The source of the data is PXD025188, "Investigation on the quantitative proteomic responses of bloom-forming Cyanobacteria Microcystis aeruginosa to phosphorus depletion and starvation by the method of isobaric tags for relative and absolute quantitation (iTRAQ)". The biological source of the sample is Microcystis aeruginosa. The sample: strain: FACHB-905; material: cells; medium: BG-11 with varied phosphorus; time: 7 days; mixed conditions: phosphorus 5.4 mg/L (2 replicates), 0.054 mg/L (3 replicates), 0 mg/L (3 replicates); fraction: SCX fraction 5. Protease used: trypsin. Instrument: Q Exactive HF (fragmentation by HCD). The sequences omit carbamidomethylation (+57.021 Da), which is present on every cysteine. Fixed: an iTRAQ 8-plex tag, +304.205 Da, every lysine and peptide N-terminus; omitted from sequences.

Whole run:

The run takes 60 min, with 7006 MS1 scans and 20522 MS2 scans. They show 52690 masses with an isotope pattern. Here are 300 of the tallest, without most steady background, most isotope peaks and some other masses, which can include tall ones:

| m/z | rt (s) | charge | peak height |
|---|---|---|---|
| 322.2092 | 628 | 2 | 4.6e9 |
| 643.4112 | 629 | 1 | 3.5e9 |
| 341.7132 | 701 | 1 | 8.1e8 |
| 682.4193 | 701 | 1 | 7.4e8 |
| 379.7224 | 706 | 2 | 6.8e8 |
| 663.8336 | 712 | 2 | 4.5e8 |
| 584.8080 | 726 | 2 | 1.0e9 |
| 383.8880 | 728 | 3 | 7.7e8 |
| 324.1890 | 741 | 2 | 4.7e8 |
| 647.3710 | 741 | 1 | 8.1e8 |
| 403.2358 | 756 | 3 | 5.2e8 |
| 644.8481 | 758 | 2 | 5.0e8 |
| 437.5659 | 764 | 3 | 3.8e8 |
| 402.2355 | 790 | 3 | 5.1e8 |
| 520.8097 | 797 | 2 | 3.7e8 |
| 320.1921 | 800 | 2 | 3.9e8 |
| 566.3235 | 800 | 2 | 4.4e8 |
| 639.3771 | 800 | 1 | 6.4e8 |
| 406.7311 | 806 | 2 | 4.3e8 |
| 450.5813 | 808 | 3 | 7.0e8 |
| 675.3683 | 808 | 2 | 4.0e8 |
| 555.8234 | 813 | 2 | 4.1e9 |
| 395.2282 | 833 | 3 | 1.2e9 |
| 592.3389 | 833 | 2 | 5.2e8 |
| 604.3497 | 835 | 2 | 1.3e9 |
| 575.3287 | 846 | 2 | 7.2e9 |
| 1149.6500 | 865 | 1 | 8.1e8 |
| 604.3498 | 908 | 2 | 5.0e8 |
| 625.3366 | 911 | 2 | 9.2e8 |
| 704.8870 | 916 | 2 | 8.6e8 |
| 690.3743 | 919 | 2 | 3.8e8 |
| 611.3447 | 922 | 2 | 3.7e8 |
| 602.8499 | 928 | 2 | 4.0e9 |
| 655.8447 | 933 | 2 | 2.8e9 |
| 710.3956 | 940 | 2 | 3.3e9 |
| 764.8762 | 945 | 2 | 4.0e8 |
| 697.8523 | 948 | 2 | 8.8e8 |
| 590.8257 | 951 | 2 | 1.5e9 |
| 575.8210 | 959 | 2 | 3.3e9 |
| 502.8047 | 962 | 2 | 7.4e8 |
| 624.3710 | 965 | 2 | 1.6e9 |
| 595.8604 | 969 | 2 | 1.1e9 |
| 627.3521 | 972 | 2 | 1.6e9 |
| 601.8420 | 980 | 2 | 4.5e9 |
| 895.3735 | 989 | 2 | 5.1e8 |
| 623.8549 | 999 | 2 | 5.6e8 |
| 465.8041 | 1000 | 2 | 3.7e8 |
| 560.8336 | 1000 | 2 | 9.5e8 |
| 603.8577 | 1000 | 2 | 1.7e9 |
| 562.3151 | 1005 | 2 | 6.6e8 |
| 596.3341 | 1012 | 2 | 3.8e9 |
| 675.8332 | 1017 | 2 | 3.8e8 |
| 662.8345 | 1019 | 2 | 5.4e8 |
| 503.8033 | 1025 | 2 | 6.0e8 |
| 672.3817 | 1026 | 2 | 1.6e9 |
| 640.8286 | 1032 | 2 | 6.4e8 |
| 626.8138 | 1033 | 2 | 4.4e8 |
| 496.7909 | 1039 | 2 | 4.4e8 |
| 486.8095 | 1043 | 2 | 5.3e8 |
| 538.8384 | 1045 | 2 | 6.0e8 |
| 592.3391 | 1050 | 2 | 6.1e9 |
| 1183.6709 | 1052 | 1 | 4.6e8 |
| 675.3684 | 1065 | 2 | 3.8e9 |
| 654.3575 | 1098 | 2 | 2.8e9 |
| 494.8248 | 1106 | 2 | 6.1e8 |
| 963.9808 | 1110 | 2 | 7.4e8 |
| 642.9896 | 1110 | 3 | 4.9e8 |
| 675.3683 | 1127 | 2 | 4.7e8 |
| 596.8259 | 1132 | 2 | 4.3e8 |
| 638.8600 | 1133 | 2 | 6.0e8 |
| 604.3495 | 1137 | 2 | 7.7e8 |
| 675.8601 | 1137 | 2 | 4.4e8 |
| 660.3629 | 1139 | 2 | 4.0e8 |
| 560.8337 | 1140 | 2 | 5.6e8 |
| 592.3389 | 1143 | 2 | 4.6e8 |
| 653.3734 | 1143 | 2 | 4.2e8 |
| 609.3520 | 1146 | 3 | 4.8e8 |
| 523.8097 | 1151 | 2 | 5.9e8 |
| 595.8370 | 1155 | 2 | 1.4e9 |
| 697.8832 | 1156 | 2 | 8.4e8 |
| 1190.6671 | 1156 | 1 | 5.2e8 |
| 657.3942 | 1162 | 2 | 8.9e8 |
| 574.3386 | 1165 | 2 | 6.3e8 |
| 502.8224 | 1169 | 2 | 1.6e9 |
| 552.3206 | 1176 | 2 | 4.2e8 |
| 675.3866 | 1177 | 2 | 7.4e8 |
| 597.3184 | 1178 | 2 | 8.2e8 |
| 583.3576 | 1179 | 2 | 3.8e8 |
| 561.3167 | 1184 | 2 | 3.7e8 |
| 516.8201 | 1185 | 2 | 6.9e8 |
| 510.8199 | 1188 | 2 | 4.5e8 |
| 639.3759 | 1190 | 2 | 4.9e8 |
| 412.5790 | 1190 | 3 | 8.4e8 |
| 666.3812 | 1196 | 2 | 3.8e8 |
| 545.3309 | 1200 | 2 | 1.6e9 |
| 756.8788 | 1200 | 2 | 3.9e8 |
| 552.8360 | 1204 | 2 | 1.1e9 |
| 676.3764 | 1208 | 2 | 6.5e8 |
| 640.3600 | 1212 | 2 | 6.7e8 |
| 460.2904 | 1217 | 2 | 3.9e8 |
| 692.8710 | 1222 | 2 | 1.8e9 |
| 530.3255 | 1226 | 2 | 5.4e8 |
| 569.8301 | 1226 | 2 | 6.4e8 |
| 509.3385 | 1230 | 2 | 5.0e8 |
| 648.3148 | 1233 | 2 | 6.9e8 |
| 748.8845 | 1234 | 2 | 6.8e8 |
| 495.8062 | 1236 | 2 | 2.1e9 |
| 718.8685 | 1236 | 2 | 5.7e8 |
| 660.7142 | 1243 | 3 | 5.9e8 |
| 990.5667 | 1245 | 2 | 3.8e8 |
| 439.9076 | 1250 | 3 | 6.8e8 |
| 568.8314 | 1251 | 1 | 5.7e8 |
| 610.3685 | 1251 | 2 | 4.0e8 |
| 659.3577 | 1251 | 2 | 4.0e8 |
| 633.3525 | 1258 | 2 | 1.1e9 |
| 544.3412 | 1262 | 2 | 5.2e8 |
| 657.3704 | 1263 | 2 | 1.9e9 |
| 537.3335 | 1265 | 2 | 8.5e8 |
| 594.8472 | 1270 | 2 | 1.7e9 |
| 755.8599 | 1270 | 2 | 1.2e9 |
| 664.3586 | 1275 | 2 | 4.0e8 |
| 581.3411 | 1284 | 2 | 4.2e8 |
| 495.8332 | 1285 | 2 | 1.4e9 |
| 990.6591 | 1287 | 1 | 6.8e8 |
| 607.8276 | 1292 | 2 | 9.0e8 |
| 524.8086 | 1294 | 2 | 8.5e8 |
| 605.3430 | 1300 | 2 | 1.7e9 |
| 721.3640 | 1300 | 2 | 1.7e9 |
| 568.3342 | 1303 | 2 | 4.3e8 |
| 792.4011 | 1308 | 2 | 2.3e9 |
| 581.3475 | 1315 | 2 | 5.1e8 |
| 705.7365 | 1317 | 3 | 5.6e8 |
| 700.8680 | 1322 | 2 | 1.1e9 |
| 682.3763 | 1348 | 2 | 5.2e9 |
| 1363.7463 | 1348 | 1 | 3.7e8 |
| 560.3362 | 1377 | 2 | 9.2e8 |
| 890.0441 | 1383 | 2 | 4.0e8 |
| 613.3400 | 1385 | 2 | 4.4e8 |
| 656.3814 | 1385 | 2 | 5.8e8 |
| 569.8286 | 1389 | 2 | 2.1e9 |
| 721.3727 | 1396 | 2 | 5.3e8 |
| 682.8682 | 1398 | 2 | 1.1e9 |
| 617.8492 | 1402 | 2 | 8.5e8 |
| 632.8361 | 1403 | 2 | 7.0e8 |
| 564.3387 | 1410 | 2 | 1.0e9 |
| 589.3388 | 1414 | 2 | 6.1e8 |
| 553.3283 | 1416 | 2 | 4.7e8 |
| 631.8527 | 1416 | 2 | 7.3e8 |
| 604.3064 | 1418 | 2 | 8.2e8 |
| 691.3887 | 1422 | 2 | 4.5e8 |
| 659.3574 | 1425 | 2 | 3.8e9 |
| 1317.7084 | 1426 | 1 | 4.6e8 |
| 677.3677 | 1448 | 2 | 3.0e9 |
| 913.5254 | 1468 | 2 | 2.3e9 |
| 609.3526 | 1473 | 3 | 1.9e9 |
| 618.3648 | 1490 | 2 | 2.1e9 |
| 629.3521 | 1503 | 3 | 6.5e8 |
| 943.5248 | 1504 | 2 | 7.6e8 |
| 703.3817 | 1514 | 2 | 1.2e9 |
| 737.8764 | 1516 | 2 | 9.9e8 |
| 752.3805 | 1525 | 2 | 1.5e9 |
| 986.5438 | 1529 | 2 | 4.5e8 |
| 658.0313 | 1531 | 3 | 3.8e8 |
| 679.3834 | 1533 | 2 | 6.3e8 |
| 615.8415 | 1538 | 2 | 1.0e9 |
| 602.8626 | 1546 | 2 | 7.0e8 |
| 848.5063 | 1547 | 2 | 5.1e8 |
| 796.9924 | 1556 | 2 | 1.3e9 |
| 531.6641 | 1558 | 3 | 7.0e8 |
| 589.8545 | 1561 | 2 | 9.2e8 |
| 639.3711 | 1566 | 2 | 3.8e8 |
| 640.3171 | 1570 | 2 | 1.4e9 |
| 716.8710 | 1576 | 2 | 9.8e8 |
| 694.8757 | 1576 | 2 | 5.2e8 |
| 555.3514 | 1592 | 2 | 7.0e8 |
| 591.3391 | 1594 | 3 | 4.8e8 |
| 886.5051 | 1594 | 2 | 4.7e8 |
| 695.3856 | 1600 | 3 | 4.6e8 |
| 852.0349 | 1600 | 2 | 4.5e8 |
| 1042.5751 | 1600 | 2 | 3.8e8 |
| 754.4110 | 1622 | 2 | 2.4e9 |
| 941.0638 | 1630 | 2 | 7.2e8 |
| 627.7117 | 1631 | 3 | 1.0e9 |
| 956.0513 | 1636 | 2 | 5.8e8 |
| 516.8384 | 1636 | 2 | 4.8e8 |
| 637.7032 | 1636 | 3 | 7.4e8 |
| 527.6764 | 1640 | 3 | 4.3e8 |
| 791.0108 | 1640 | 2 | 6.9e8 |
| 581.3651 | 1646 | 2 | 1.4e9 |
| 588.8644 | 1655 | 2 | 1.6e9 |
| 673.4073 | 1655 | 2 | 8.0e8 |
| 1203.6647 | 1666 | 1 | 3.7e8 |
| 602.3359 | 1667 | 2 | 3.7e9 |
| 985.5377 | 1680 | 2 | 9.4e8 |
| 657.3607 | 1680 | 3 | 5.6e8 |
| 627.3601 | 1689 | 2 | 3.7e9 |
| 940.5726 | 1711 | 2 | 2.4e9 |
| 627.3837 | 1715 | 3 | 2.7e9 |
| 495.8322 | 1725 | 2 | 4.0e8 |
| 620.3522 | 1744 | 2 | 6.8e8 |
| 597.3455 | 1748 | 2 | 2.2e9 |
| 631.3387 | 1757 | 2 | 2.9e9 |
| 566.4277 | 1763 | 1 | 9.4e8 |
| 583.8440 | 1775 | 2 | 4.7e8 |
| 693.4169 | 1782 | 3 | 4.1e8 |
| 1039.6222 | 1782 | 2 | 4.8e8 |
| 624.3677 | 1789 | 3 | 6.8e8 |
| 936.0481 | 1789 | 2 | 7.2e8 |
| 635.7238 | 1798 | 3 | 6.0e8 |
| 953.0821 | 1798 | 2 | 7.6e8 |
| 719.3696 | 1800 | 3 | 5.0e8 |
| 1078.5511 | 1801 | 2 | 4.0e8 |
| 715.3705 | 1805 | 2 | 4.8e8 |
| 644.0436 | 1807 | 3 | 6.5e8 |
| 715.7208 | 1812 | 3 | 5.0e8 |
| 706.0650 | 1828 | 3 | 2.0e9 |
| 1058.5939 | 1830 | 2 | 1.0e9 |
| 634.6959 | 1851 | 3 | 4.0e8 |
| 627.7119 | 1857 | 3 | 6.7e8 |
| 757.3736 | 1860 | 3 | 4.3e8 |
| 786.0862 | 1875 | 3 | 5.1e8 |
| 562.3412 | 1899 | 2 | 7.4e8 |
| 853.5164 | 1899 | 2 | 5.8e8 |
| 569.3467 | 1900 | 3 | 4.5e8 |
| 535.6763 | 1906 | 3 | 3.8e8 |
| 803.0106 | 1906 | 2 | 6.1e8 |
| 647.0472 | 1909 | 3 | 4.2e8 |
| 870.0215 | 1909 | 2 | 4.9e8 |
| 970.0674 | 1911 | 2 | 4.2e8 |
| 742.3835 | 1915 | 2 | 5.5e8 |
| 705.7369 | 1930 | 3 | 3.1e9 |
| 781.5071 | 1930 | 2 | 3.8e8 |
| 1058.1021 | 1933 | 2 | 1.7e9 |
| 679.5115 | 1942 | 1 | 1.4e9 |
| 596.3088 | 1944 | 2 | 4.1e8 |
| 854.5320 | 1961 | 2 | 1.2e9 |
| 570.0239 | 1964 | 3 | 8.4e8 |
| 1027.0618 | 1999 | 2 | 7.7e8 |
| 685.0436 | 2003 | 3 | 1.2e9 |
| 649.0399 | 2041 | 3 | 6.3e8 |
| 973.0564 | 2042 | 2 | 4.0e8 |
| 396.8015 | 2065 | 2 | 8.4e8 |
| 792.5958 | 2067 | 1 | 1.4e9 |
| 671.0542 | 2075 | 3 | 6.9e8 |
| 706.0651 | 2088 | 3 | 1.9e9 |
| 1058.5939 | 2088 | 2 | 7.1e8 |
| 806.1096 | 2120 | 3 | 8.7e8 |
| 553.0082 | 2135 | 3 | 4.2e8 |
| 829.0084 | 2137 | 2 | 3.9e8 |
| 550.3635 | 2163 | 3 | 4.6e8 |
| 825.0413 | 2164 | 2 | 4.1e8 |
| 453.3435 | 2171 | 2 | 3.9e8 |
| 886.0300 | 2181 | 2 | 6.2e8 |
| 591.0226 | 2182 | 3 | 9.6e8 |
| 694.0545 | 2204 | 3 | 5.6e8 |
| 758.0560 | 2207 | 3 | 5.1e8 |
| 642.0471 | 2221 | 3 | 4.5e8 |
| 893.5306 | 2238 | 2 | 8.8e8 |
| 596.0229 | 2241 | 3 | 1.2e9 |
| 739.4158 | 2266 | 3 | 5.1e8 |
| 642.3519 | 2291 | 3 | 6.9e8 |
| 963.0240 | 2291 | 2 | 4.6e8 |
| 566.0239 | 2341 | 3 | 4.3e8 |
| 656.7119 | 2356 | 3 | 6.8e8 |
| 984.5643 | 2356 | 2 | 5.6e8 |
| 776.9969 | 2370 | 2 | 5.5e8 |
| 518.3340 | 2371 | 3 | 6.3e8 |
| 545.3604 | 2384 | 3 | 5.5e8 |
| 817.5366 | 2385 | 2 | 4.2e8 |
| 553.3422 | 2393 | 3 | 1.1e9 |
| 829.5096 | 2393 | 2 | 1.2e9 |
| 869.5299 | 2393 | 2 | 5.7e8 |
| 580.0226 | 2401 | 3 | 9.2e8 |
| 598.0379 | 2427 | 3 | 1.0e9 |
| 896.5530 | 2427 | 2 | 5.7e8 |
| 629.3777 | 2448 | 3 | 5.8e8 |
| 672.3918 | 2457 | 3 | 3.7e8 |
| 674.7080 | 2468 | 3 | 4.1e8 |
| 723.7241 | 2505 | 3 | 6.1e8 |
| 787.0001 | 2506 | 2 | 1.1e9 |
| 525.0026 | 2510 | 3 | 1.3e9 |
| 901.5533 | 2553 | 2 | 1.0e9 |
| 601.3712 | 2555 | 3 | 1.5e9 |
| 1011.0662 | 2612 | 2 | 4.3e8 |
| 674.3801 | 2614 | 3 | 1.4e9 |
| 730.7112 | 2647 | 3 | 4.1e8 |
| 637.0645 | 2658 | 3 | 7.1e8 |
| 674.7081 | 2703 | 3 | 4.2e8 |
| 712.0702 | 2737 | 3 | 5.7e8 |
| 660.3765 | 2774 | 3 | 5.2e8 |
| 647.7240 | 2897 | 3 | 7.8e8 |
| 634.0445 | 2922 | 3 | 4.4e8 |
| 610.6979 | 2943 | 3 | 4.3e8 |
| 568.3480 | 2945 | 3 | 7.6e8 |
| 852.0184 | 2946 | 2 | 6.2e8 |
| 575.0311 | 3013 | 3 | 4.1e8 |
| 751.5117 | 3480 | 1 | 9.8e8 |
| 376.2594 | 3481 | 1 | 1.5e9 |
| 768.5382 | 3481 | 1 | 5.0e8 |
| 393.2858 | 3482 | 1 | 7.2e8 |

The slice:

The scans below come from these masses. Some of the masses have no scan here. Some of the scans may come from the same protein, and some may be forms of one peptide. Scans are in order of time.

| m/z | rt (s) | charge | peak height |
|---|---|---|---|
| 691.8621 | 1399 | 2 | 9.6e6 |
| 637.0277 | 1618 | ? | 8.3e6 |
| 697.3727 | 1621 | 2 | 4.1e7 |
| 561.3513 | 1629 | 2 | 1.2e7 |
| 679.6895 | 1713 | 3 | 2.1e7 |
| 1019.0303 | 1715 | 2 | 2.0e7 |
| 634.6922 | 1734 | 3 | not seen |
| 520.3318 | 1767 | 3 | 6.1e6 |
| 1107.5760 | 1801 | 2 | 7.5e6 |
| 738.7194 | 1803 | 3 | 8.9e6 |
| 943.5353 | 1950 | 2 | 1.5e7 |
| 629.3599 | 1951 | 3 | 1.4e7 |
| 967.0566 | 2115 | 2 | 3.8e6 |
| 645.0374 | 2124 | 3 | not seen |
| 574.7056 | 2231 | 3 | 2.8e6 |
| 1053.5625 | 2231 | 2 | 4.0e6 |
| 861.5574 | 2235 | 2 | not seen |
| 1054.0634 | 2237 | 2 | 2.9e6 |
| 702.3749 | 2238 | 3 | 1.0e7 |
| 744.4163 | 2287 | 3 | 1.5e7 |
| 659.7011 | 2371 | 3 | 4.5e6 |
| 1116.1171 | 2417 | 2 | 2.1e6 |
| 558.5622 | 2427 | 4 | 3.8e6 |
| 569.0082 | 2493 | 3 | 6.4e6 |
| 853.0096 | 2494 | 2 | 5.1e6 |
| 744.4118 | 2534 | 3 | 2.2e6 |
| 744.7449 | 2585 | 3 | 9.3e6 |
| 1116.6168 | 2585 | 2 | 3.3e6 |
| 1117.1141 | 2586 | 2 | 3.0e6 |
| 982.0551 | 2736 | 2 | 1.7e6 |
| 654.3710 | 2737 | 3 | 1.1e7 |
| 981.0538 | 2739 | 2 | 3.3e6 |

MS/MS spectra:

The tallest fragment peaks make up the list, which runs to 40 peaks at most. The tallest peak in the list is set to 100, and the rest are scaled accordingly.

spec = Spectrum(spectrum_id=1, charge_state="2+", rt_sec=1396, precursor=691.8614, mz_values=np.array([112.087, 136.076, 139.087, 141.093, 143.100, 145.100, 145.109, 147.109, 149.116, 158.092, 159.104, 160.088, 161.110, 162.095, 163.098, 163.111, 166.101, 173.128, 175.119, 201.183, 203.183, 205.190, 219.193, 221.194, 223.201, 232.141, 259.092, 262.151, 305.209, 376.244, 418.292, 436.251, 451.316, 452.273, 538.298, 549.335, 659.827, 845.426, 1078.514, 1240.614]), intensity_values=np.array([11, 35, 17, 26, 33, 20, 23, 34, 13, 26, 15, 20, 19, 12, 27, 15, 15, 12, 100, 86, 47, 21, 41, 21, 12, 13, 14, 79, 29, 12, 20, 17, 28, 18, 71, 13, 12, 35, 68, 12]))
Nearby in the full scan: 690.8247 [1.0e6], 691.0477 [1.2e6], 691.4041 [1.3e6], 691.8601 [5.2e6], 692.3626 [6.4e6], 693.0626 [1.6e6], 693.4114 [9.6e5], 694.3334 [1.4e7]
Assignments:
  175.119 y1
  262.151 y2
  452.273 b1
  158.092 y1-NH3
  112.087 R-NH3 immonium
Top candidate: FLETNPDSR (confidence 90%)

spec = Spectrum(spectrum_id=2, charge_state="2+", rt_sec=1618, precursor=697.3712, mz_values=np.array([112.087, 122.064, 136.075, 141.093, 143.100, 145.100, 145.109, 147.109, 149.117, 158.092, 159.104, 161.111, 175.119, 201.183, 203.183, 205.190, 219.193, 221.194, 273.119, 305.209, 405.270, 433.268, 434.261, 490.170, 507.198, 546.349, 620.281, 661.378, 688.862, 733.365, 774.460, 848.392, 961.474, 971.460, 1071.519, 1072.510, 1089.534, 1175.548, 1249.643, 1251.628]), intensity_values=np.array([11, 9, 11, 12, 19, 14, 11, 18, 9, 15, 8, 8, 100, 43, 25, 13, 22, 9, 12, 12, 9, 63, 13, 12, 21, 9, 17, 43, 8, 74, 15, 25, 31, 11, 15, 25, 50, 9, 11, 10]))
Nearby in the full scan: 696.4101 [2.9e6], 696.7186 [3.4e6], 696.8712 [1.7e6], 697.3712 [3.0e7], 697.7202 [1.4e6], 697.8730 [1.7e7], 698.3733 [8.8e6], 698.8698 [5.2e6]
Assignments:
  175.119 y1
  507.198 y4
  620.281 y5
  733.365 y6
  848.392 y7
  961.474 y8
  433.268 b1
  546.349 b2
  661.378 b3
  774.460 b4
  158.092 y1-NH3
  273.119 y2-NH3
  490.170 y4-NH3
  405.270 a1
  688.862 parent-NH3^2+
  112.087 R-NH3 immonium
  305.209 tag ion
Top candidate: QLDLLGCDR (confidence 99%)

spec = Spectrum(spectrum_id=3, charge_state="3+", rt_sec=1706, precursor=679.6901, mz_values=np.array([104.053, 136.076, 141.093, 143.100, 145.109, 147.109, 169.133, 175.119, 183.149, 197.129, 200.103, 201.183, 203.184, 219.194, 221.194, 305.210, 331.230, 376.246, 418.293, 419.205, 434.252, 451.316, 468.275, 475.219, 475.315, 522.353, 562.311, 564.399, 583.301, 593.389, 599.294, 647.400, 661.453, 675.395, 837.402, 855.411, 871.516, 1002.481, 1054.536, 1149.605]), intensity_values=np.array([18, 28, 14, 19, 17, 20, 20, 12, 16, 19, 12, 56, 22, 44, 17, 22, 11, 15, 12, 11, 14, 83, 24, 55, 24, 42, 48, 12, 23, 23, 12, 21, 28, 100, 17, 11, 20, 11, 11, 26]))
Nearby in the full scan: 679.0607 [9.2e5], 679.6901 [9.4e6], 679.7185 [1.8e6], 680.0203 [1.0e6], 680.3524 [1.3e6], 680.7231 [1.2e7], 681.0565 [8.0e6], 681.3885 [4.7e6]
Assignments:
  451.316 y1
  564.399 y2
  661.453 y3
  331.230 y3^2+
  468.275 b1
  583.301 b2
  855.411 b5
  1002.481 b6
  837.402 b5-H2O
  104.053 M immonium
  136.076 Y immonium
  305.210 tag ion
Top candidate: YN[+0.9840]GQSFMENPIK (confidence 99%)

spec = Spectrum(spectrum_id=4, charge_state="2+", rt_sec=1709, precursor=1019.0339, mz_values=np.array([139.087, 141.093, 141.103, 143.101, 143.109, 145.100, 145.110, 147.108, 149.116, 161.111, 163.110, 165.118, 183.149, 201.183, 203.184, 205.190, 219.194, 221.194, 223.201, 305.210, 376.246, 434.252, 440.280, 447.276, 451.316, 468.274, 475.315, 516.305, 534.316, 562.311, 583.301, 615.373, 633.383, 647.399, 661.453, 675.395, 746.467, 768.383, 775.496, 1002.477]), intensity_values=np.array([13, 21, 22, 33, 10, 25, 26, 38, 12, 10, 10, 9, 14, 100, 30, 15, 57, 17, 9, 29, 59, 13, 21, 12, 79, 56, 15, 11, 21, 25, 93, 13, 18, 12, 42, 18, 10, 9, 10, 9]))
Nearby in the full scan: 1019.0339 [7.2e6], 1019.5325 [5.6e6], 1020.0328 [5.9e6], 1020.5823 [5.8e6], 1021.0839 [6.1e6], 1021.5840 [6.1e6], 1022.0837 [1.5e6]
The same neutral mass as scan 3, at another charge and at about the same time. Shared peaks include that scan's b1, b2, b6, y1 and y3.
Assignments:
  451.316 y1
  661.453 y3
  775.496 y4
  468.274 b1
  583.301 b2
  768.383 b4
  1002.477 b6
  440.280 a1
  305.210 tag ion
Top candidate: YN[+0.9840]GQSFMENPIK (confidence 99%)

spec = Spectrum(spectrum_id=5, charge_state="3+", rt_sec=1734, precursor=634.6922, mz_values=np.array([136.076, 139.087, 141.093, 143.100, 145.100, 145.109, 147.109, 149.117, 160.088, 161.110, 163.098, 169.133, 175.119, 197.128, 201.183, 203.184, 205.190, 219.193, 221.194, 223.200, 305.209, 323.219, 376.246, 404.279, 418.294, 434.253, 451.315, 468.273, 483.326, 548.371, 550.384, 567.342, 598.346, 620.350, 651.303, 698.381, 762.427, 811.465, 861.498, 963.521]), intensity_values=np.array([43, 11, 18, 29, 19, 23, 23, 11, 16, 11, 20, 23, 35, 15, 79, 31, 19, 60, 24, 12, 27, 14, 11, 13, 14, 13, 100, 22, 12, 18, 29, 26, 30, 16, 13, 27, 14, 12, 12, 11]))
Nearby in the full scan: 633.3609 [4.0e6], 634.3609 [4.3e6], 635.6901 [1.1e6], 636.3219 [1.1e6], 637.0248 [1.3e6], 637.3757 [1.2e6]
Assignments:
  451.315 y1
  550.384 y2
  376.246 b1
  651.303 b3
Top candidate: ADCIAM[+15.9949]SGLLVK (confidence 90%)

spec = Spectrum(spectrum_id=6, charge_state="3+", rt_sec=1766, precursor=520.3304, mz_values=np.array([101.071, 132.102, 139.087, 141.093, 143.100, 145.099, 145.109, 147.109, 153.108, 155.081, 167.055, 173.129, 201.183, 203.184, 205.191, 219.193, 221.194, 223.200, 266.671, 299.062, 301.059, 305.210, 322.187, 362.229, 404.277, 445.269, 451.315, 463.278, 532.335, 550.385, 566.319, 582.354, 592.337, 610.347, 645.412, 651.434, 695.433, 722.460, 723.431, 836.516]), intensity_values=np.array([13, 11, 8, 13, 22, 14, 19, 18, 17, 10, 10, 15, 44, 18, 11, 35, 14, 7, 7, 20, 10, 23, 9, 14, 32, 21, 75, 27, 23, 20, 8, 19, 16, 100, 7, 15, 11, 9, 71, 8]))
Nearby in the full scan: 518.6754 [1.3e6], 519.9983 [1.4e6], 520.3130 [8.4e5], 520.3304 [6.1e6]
Assignments:
  451.315 y1
  550.385 y2
  651.434 y3
  722.460 y4
  362.229 b1
  463.278 b2
  610.347 b3
  723.431 b4
  836.516 b5
  445.269 b2-H2O
  592.337 b3-H2O
  582.354 a3
  695.433 a4
  305.210 tag ion
Top candidate: GTFIIATVK with an M+1 precursor (confidence 99%)

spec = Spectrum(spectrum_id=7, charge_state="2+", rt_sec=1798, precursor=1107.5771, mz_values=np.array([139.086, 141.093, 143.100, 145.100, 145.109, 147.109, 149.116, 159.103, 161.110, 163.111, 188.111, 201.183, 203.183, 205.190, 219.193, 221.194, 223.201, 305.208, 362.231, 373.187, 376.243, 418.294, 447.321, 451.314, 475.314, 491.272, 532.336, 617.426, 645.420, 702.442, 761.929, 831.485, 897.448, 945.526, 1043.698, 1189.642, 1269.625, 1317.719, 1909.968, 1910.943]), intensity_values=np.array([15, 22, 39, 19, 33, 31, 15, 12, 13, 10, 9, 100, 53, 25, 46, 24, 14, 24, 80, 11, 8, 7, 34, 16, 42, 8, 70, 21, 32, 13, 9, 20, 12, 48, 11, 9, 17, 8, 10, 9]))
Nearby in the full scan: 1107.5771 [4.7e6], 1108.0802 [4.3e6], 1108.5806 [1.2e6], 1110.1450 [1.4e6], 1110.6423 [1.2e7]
Assignments:
  897.448 y5
  1269.625 y8
  362.231 b1
  475.314 b2
  532.336 b3
  645.420 b4
  702.442 b5
  831.485 b6
  945.526 b7
  1189.642 b9
  1317.719 b10
  447.321 a2
  617.426 a4
  373.187 internal-PFQ
Top candidate: GLGIGENPFQKDDDT (confidence 99%)

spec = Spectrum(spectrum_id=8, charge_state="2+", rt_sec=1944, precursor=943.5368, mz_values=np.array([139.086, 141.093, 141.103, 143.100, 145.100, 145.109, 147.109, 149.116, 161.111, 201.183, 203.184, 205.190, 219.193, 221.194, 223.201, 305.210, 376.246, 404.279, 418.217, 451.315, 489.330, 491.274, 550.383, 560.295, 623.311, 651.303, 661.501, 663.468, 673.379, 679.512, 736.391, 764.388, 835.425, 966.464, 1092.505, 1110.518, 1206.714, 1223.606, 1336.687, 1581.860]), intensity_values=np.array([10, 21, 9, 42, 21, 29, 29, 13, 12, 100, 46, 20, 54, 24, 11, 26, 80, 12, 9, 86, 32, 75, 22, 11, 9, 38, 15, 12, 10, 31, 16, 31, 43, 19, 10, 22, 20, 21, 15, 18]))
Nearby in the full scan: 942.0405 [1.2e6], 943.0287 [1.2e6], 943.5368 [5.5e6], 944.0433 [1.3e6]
Compared with scan 5, the neutral mass is about 16.00 Da lighter. Shared peaks include that scan's b1, b3, y1 and y2.
Assignments:
  451.315 y1
  550.383 y2
  663.468 y3
  376.246 b1
  491.274 b2
  651.303 b3
  764.388 b4
  835.425 b5
  966.464 b6
  1110.518 b8
  1223.606 b9
  1336.687 b10
  1092.505 b8-H2O
  623.311 a3
  736.391 a4
  305.210 tag ion
Top candidate: ADCIAMSGLLVK (confidence 99%)

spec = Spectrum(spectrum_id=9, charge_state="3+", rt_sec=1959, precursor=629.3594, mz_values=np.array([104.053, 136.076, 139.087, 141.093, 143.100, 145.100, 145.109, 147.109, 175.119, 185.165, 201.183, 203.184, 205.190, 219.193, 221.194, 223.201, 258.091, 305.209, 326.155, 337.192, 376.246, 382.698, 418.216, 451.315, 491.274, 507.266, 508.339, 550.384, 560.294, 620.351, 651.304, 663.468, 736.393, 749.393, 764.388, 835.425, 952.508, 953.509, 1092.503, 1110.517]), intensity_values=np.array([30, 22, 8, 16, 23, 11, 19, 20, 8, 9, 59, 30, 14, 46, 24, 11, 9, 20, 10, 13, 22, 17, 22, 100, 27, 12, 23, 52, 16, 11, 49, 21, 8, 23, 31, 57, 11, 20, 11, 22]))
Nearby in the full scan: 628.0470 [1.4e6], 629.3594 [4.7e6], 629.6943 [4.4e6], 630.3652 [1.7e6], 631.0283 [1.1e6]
The same neutral mass as scan 8, at another charge and at about the same time. The peaks in common include scan 8's b2, b3, b4, b5, b8, y1, y2 and y3.
Assignments:
  451.315 y1
  550.384 y2
  663.468 y3
  376.246 b1
  491.274 b2
  651.304 b3
  764.388 b4
  835.425 b5
  1110.517 b8
  1092.503 b8-H2O
  736.393 a4
  104.053 M immonium
  305.209 tag ion
Top candidate: ADCIAMSGLLVK (confidence 99%)

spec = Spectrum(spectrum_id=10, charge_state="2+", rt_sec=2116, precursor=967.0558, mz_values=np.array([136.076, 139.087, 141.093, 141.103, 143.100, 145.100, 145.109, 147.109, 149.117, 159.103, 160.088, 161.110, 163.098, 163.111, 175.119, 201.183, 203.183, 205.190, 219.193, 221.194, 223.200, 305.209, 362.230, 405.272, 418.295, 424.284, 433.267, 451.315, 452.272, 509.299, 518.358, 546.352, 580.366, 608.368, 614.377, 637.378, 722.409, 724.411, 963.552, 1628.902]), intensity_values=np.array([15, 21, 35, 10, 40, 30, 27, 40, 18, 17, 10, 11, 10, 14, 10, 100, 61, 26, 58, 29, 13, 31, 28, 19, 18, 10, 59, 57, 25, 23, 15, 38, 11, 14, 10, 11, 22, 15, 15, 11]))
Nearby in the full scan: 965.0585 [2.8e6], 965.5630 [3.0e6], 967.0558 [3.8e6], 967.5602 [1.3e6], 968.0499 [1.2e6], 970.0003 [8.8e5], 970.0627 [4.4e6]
Assignments:
  451.315 y1
  637.378 y3
  724.411 y4
  509.299 b2
  608.368 b3
  722.409 b4
  963.552 b6
  424.284 a1
  305.209 tag ion
Top candidate: FGVNLQFVSGEK (confidence 99%)

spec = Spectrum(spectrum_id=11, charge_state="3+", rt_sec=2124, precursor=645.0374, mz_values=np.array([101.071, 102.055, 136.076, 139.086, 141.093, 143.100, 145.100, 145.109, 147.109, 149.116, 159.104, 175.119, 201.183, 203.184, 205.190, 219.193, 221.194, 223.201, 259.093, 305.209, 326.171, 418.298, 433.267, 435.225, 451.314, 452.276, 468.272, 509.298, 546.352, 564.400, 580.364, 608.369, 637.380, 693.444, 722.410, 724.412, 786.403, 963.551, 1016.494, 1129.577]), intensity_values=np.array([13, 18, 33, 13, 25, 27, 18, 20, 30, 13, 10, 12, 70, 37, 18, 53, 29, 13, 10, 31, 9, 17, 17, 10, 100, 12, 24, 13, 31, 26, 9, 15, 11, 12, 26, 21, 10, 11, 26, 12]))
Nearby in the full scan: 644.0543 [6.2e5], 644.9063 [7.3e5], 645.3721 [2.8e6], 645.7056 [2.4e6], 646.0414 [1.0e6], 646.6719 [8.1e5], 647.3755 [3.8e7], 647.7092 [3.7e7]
Same neutral mass as scan 10, in a different charge state and at about the same time. Recurring here: that scan's b2, b3, b4, b6, y1, y3 and y4.
Assignments:
  451.314 y1
  580.364 y2
  637.380 y3
  724.412 y4
  452.276 b1
  509.298 b2
  608.369 b3
  722.410 b4
  963.551 b6
  101.071 Q immonium
  102.055 E immonium
  305.209 tag ion
Top candidate: FGVNLQFVSGEK (confidence 99%)

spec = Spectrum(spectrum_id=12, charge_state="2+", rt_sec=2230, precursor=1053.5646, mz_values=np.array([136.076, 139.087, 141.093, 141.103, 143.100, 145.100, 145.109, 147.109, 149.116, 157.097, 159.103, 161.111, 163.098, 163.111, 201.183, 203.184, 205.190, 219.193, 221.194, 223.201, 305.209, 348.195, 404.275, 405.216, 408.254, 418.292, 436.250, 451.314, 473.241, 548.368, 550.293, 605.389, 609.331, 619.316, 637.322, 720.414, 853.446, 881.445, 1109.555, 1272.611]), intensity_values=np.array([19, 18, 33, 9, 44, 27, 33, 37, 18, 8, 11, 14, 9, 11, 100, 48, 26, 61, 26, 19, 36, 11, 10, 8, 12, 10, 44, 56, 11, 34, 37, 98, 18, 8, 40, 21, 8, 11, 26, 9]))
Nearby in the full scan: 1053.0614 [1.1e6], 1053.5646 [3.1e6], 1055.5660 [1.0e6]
Assignments:
  451.314 y1
  548.368 y2
  605.389 y3
  720.414 y4
  436.250 b1
  550.293 b2
  637.322 b3
  881.445 b5
  1109.555 b7
  1272.611 b8
  619.316 b3-H2O
  408.254 a1
  609.331 a3
  853.446 a5
  136.076 Y immonium
  305.209 tag ion
Top candidate: MNSPFLDYLN[+0.9840]GPK with an M+1 precursor (confidence 90%)

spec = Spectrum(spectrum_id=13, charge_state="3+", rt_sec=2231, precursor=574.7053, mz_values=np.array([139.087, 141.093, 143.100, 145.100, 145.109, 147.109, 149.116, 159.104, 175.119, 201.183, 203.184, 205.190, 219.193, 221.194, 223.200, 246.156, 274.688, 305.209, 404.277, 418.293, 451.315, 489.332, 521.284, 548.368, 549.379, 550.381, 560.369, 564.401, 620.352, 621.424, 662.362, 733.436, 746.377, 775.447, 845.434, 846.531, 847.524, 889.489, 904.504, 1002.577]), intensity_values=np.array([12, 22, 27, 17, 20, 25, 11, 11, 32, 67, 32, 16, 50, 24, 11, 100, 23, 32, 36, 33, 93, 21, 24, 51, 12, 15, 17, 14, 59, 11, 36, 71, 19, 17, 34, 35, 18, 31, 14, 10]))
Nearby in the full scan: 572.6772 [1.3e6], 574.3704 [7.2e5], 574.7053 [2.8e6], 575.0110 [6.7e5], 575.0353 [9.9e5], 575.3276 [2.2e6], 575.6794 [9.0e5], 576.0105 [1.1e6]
Assignments:
  451.315 y1
  548.368 y2
  274.688 y2^2+
  521.284 b2
  620.352 b3
  733.436 b4
  305.209 tag ion
Top candidate: SEVIILLTPK with an M+1 precursor (confidence 99%)

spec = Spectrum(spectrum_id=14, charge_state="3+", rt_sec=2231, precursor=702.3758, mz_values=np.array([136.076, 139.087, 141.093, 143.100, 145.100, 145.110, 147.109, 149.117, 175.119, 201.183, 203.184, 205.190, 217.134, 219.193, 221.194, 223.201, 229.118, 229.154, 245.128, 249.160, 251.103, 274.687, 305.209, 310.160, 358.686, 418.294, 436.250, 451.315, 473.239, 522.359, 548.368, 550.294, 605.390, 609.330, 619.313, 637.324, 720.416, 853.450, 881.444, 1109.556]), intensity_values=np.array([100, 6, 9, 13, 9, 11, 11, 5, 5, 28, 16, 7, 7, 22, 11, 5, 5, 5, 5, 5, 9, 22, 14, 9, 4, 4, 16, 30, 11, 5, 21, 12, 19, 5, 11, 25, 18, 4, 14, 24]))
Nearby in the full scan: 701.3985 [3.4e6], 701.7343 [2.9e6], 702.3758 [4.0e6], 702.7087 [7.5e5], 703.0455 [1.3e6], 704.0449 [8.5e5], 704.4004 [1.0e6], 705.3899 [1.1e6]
Assignments:
  451.315 y1
  548.368 y2
  274.687 y2^2+
  605.390 y3
  720.416 y4
  436.250 b1
  550.294 b2
  637.324 b3
  881.444 b5
  1109.556 b7
  619.313 b3-H2O
  609.330 a3
  853.450 a5
  217.134 internal-PF-CO
  229.118 internal-LD
  245.128 internal-PF
  473.239 internal-PFLD
  136.076 Y immonium
  305.209 tag ion
Top candidate: MNSPFLDYLN[+0.9840]GPK (confidence 90%)

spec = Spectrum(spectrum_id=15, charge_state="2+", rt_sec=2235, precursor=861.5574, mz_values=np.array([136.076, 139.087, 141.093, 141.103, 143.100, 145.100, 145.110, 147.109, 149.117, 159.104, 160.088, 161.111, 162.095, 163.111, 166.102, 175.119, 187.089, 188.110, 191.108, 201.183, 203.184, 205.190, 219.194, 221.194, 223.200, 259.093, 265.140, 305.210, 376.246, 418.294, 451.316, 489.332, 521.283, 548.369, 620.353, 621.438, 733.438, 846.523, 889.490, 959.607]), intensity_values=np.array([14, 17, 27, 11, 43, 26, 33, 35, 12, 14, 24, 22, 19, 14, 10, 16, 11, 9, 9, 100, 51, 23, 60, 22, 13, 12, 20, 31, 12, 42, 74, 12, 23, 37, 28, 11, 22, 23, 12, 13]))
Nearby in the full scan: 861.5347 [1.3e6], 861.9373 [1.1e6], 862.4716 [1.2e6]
Assignments:
  451.316 y1
  548.369 y2
  521.283 b2
  620.353 b3
  733.438 b4
  846.523 b5
  959.607 b6
  305.210 tag ion
Top candidate: SEVIILLTPK with an M+1 precursor (confidence 99%)

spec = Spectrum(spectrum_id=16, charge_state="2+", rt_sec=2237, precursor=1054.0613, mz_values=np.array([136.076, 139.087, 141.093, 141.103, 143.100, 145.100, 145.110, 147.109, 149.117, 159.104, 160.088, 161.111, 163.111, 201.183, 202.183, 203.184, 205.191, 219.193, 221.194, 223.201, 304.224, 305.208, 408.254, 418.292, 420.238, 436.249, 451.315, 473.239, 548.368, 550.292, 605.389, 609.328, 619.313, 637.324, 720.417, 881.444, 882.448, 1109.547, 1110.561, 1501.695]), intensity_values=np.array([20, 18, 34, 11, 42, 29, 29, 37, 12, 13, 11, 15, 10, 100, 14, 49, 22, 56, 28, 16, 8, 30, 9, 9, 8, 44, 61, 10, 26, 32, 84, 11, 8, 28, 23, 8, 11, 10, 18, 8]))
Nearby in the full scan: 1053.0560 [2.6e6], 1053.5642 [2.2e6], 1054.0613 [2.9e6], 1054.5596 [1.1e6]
Assignments:
  451.315 y1
  548.368 y2
  605.389 y3
  720.417 y4
  436.249 b1
  550.292 b2
  637.324 b3
  881.444 b5
  1109.547 b7
  619.313 b3-H2O
  408.254 a1
  609.328 a3
  473.239 internal-PFLD
  136.076 Y immonium
  305.208 tag ion
  882.448 b5 iso1
Top candidate: MNSPFLDYLN[+0.9840]GPK with an M+2 precursor (confidence 90%)

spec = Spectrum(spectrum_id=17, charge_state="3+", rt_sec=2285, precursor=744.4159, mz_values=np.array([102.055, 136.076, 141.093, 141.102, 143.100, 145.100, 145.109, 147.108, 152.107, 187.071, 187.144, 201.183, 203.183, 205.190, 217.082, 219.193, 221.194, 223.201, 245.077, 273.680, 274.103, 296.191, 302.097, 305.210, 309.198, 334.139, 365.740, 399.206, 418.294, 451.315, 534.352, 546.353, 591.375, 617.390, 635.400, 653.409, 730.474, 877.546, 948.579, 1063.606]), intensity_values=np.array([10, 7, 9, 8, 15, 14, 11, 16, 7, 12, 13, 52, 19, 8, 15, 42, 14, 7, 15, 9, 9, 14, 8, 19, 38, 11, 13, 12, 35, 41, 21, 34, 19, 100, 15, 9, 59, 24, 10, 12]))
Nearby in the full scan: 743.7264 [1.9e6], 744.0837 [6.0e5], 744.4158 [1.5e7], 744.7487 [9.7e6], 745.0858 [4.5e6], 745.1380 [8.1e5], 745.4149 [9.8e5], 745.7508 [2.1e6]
Assignments:
  451.315 y1
  653.409 y3
  418.294 b1
  546.353 b2
  617.390 b3
  730.474 b4
  877.546 b5
  948.579 b6
  1063.606 b7
  534.352 y2-H2O
  635.400 y3-H2O
  187.071 internal-AD
  217.082 internal-DT
  245.077 internal-DE
  274.103 internal-GDT
  302.097 internal-DEG
  334.139 internal-FAD
  102.055 E immonium
  305.210 tag ion
Top candidate: LQALFADEGDTITTK (confidence 99%)

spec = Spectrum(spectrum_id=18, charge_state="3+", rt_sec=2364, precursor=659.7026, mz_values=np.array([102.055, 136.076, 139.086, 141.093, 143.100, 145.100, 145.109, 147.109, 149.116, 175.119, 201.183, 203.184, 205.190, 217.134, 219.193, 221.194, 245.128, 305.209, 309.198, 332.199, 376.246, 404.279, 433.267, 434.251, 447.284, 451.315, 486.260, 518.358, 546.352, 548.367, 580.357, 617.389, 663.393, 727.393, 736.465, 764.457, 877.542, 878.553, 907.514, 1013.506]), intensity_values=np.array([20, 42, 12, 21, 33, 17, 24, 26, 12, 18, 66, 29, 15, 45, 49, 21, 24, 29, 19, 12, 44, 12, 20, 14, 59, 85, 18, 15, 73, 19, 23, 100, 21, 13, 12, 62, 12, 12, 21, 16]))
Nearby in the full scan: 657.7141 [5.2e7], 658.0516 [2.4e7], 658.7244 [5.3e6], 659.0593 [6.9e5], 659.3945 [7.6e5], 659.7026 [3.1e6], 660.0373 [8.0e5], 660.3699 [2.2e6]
Assignments:
  451.315 y1
  580.357 y2
  727.393 y3
  486.260 y5^2+
  376.246 b1
  447.284 b2
  546.352 b3
  617.389 b4
  764.457 b5
  877.542 b6
  663.393 y3-CH4SO
  907.514 y5-CH4SO
  518.358 a3
  736.465 a5
  217.134 internal-PF-CO
  245.128 internal-PF
  102.055 E immonium
  305.209 tag ion
  878.553 b6 iso1
Top candidate: AAVAFLEPFM[+15.9949]EK (confidence 99%)

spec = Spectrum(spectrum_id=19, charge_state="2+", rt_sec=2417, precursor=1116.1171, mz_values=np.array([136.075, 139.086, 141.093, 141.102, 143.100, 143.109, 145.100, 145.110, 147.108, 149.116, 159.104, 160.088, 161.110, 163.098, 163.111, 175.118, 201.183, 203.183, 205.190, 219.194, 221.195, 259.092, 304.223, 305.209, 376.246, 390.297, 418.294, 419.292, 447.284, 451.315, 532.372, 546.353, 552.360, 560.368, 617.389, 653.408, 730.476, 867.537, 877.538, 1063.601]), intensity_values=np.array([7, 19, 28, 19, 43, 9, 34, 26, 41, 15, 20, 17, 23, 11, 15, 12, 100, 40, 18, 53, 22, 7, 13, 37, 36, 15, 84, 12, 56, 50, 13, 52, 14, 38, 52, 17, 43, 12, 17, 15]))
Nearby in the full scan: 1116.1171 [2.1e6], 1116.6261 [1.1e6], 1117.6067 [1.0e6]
Same neutral mass as scan 17, at another charge, but 2 min later. Recurring here: scan 17's b1, b2, b3, b4, b5, b7, y1 and y3.
Assignments:
  451.315 y1
  552.360 y2
  653.408 y3
  867.537 y5
  418.294 b1
  546.353 b2
  617.389 b3
  730.476 b4
  877.538 b5
  1063.601 b7
  390.297 a1
  305.209 tag ion
Top candidate: LQALFADEGDTITTK (confidence 99%)

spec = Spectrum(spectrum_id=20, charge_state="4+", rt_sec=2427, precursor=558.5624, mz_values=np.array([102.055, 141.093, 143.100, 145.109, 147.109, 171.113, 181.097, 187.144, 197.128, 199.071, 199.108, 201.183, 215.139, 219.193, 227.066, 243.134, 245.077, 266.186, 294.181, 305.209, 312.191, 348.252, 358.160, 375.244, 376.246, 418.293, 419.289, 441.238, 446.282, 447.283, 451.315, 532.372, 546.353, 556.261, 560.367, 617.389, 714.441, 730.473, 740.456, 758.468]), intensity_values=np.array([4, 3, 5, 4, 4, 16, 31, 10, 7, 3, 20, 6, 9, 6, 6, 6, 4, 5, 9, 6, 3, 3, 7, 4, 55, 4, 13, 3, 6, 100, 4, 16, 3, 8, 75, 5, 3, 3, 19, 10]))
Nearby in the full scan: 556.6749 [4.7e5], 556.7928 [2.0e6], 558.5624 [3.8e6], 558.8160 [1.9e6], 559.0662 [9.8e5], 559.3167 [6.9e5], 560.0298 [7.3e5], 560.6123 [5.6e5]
Same neutral mass as scan 19, in a different charge state and at about the same time. Recurring here: scan 19's b1, b2, b3, b4 and y1.
Assignments:
  451.315 y1
  418.293 b1
  546.353 b2
  617.389 b3
  730.473 b4
  102.055 E immonium
  305.209 tag ion
Top candidate: LQALFADEGDTITTK (confidence 90%)

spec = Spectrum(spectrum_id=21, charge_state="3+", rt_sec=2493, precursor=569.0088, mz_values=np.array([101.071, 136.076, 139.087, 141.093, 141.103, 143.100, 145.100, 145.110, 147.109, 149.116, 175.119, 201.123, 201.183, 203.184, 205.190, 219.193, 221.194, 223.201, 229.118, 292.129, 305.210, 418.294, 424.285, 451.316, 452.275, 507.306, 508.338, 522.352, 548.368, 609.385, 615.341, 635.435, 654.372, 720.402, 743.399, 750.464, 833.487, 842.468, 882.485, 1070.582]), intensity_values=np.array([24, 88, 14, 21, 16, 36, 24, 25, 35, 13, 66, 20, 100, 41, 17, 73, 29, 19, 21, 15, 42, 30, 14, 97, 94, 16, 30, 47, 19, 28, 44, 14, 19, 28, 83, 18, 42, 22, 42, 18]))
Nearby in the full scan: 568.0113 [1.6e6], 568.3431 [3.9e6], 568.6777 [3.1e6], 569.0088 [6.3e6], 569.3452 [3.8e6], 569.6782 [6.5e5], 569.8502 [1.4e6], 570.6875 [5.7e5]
Assignments:
  451.316 y1
  522.352 y2
  635.435 y3
  750.464 y4
  452.275 b1
  615.341 b2
  743.399 b3
  842.468 b4
  1070.582 b6
  424.285 a1
  101.071 Q immonium
  136.076 Y immonium
  305.210 tag ion
Top candidate: FYQVLDLAK (confidence 99%)

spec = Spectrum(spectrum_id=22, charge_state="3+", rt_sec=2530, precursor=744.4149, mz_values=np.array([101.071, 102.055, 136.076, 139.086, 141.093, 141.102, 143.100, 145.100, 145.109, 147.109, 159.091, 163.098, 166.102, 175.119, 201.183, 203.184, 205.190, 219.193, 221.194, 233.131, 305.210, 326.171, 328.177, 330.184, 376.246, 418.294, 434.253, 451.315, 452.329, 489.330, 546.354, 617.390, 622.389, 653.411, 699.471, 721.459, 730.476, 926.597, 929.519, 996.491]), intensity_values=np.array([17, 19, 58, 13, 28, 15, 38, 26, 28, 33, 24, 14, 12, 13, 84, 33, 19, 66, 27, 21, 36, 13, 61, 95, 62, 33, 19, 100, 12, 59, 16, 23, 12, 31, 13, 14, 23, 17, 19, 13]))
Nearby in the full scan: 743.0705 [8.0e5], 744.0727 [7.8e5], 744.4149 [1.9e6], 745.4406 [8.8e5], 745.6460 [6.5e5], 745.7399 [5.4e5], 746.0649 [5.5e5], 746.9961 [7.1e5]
Same neutral mass as scan 20, in a different charge state, but 2 min later. Recurring here: that scan's b1, b2, b3, b4 and y1.
Assignments:
  451.315 y1
  653.411 y3
  418.294 b1
  546.354 b2
  617.390 b3
  730.476 b4
  101.071 Q immonium
  102.055 E immonium
  305.210 tag ion
Top candidate: LQALFADEGDTITTK (confidence 90%)

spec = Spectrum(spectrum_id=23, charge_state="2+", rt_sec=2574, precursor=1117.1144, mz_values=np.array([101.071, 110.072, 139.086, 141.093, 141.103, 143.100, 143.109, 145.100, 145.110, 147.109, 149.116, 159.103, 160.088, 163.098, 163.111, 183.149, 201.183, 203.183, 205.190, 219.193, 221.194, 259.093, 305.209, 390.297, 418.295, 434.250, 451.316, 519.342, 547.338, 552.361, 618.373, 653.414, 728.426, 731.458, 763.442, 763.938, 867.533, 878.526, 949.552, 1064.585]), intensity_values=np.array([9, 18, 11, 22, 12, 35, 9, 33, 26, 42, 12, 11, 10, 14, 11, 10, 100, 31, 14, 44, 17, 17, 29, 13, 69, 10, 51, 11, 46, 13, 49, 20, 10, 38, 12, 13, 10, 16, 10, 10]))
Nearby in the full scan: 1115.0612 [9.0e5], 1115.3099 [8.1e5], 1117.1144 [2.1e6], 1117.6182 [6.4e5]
Assignments:
  451.316 y1
  552.361 y2
  653.414 y3
  867.533 y5
  418.295 b1
  547.338 b2
  618.373 b3
  731.458 b4
  878.526 b5
  949.552 b6
  1064.585 b7
  390.297 a1
  519.342 a2
  305.209 tag ion
Top candidate: LQ[+0.9840]ALFADEGDTITTK with an M+1 precursor (confidence 50%)

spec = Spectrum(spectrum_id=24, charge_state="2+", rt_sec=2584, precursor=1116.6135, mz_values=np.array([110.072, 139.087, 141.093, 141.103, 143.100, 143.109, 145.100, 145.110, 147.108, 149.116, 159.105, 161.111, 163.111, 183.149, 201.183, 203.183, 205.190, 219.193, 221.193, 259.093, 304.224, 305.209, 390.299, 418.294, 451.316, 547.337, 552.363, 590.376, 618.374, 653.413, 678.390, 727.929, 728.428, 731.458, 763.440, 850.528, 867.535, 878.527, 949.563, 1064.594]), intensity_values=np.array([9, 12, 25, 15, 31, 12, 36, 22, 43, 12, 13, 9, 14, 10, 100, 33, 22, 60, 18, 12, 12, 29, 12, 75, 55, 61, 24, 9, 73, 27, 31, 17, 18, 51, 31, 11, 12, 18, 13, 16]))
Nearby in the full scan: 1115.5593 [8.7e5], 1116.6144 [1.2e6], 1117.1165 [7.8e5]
Compared with scan 17, this peptide measures about 0.99 Da heavier. Recurring here: scan 17's b1, y1 and y3. Moved by the same mass: that scan's b2 to 547.337, b3 to 618.374, b4 to 731.458, b5 to 878.527, b6 to 949.563.
Assignments:
  451.316 y1
  552.363 y2
  653.413 y3
  867.535 y5
  418.294 b1
  547.337 b2
  618.374 b3
  731.458 b4
  878.527 b5
  949.563 b6
  1064.594 b7
  390.299 a1
  590.376 a3
  850.528 a5
  305.209 tag ion
Top candidate: LQ[+0.9840]ALFADEGDTITTK (confidence 99%)

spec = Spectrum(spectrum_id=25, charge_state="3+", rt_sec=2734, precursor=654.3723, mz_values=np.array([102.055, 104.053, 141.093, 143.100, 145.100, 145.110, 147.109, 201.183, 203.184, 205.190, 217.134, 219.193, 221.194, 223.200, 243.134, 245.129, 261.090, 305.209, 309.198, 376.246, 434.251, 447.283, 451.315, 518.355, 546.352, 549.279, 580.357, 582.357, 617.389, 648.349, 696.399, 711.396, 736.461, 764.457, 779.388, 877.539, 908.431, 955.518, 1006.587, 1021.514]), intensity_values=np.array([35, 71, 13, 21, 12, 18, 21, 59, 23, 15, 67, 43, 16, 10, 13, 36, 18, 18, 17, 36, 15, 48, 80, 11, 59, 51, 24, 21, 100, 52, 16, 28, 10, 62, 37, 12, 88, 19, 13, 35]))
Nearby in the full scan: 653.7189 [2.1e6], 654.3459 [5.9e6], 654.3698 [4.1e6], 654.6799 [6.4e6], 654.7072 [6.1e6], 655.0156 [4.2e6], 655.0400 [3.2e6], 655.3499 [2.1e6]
Compared with scan 18, this peptide measures about 15.99 Da lighter. Recurring here: scan 18's b1, b2, b3, b4, b5, b6, y1 and y2. Shifted by that mass: that scan's y3 to 711.396.
Assignments:
  451.315 y1
  580.357 y2
  711.396 y3
  955.518 y5
  376.246 b1
  447.283 b2
  546.352 b3
  617.389 b4
  764.457 b5
  877.539 b6
  1006.587 b7
  518.355 a3
  736.461 a5
  217.134 internal-PF-CO
  243.134 internal-LE
  245.129 internal-PF
  261.090 internal-ME
  102.055 E immonium
  104.053 M immonium
  305.209 tag ion
Top candidate: AAVAFLEPFMEK (confidence 99%)
Likely also present: EDVMELMLNMK [z=3] - b2 549.279, y2 582.357, b3 648.349, y3 696.399, b4 779.388, b5 908.431, b6 1021.514

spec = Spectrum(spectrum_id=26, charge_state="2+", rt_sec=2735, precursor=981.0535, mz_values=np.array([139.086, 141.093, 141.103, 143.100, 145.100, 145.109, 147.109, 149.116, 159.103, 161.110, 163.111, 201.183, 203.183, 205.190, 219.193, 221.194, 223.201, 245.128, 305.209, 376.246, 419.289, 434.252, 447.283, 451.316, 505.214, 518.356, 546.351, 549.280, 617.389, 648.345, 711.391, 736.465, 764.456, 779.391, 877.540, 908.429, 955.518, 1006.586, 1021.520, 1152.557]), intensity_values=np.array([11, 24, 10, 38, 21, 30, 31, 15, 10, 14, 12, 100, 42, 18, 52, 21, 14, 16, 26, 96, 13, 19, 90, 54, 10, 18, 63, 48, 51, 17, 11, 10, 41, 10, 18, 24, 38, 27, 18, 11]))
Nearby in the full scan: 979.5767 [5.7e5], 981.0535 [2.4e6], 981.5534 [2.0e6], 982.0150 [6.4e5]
The same neutral mass as scan 25, at another charge and at about the same time. Recurring here: that scan's b3, b4, b5, b6, b7, y1, y3 and y5.
Assignments:
  451.316 y1
  711.391 y3
  955.518 y5
  376.246 b1
  447.283 b2
  546.351 b3
  617.389 b4
  764.456 b5
  877.540 b6
  1006.586 b7
  419.289 a2
  518.356 a3
  736.465 a5
  245.128 internal-PF
  305.209 tag ion
Top candidate: AAVAFLEPFMEK (confidence 99%)
Likely also present: EDVMELMLNMK [z=2] - b2 549.280, b3 648.345, b4 779.391, b5 908.429, b7 1152.557

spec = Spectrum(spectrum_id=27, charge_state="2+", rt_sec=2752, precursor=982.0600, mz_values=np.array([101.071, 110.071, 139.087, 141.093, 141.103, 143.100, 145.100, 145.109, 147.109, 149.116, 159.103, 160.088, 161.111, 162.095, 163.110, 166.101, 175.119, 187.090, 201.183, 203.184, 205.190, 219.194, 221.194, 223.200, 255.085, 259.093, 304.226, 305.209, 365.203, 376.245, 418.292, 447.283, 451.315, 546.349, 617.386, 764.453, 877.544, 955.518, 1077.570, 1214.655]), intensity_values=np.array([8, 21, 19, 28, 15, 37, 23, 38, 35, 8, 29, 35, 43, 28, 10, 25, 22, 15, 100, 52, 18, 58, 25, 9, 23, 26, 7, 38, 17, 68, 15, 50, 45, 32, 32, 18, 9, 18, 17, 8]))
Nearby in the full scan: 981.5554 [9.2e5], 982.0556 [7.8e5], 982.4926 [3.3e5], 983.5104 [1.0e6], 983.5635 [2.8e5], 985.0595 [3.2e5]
Assignments:
  451.315 y1
  955.518 y5
  376.245 b1
  447.283 b2
  546.349 b3
  617.386 b4
  764.453 b5
  877.544 b6
  305.209 tag ion
Top candidate: AAVAFLEPFMEK with an M+2 precursor (confidence 99%)

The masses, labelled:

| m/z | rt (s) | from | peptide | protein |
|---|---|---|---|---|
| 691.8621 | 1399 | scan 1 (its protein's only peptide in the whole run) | FLETNPDSR | Uncharacterized protein (B0JUM6) (rests on one peptide) |
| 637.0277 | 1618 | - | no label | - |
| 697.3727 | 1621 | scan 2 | QLDLLGCDR | metH |
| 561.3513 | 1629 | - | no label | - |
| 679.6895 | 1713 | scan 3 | YN[+0.9840]GQSFMENPIK | RNA-binding protein (B0JM56) |
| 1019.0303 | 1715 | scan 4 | YN[+0.9840]GQSFMENPIK | RNA-binding protein (B0JM56) |
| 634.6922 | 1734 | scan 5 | ADCIAM[+15.9949]SGLLVK | metH |
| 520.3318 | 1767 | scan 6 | GTFIIATVK with an M+1 precursor | metH |
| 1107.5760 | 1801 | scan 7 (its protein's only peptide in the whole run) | GLGIGENPFQKDDDT | Isopropylmalate/homocitrate/citramalate synthase (B0JLD8) (rests on one peptide) |
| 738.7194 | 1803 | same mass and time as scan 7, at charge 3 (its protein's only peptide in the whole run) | GLGIGENPFQKDDDT | Isopropylmalate/homocitrate/citramalate synthase (B0JLD8) (rests on one peptide) |
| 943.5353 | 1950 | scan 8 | ADCIAMSGLLVK | metH |
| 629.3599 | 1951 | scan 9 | ADCIAMSGLLVK | metH |
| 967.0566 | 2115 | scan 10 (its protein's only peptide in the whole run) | FGVNLQFVSGEK | Molybdopterin synthase sulfur carrier subunit (B0JQH3) (rests on one peptide) |
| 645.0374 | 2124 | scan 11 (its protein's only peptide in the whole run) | FGVNLQFVSGEK | Molybdopterin synthase sulfur carrier subunit (B0JQH3) (rests on one peptide) |
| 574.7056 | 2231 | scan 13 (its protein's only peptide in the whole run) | SEVIILLTPK with an M+1 precursor | pilQ (rests on one peptide) |
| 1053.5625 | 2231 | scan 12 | MNSPFLDYLN[+0.9840]GPK with an M+1 precursor | metH |
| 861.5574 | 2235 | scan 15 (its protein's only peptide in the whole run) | SEVIILLTPK with an M+1 precursor | pilQ (rests on one peptide) |
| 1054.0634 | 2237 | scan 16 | MNSPFLDYLN[+0.9840]GPK with an M+2 precursor | metH |
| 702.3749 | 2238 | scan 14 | MNSPFLDYLN[+0.9840]GPK | metH |
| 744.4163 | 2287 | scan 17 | LQALFADEGDTITTK | RNA-binding protein (B0JM56) |
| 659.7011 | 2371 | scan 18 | AAVAFLEPFM[+15.9949]EK | metH |
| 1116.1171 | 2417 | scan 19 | LQALFADEGDTITTK | RNA-binding protein (B0JM56) |
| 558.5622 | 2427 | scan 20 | LQALFADEGDTITTK | RNA-binding protein (B0JM56) |
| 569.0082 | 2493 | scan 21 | FYQVLDLAK | metH |
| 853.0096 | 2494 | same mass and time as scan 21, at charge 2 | FYQVLDLAK | metH |
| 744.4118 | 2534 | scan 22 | LQALFADEGDTITTK | RNA-binding protein (B0JM56) |
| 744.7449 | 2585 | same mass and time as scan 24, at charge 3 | LQ[+0.9840]ALFADEGDTITTK | RNA-binding protein (B0JM56) |
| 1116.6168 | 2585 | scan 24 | LQ[+0.9840]ALFADEGDTITTK | RNA-binding protein (B0JM56) |
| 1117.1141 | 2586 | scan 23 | LQ[+0.9840]ALFADEGDTITTK with an M+1 precursor (only a guess) | RNA-binding protein (B0JM56), if the peptide is right |
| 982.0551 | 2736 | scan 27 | AAVAFLEPFMEK with an M+2 precursor | metH |
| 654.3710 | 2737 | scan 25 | AAVAFLEPFMEK | metH |
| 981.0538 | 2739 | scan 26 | AAVAFLEPFMEK | metH |

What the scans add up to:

- Scans 2, 5, 6, 8, 9, 12, 14, 16, 18, 21, 25, 26 and 27: 6 peptides of Methionine synthase (metH, B0JFV5). These scans cover residues 1-13, 447-455, 705-716, 725-733, 776-787 and 1147-1155 of its 1187 residues.
- Scans 3, 4, 17, 19, 20, 22 and 24: 2 peptides of RNA-binding protein (MAE_02510, B0JM56). These scans cover residues 20-34 and 65-76 of its 175 residues. Scan 23 may belong here too.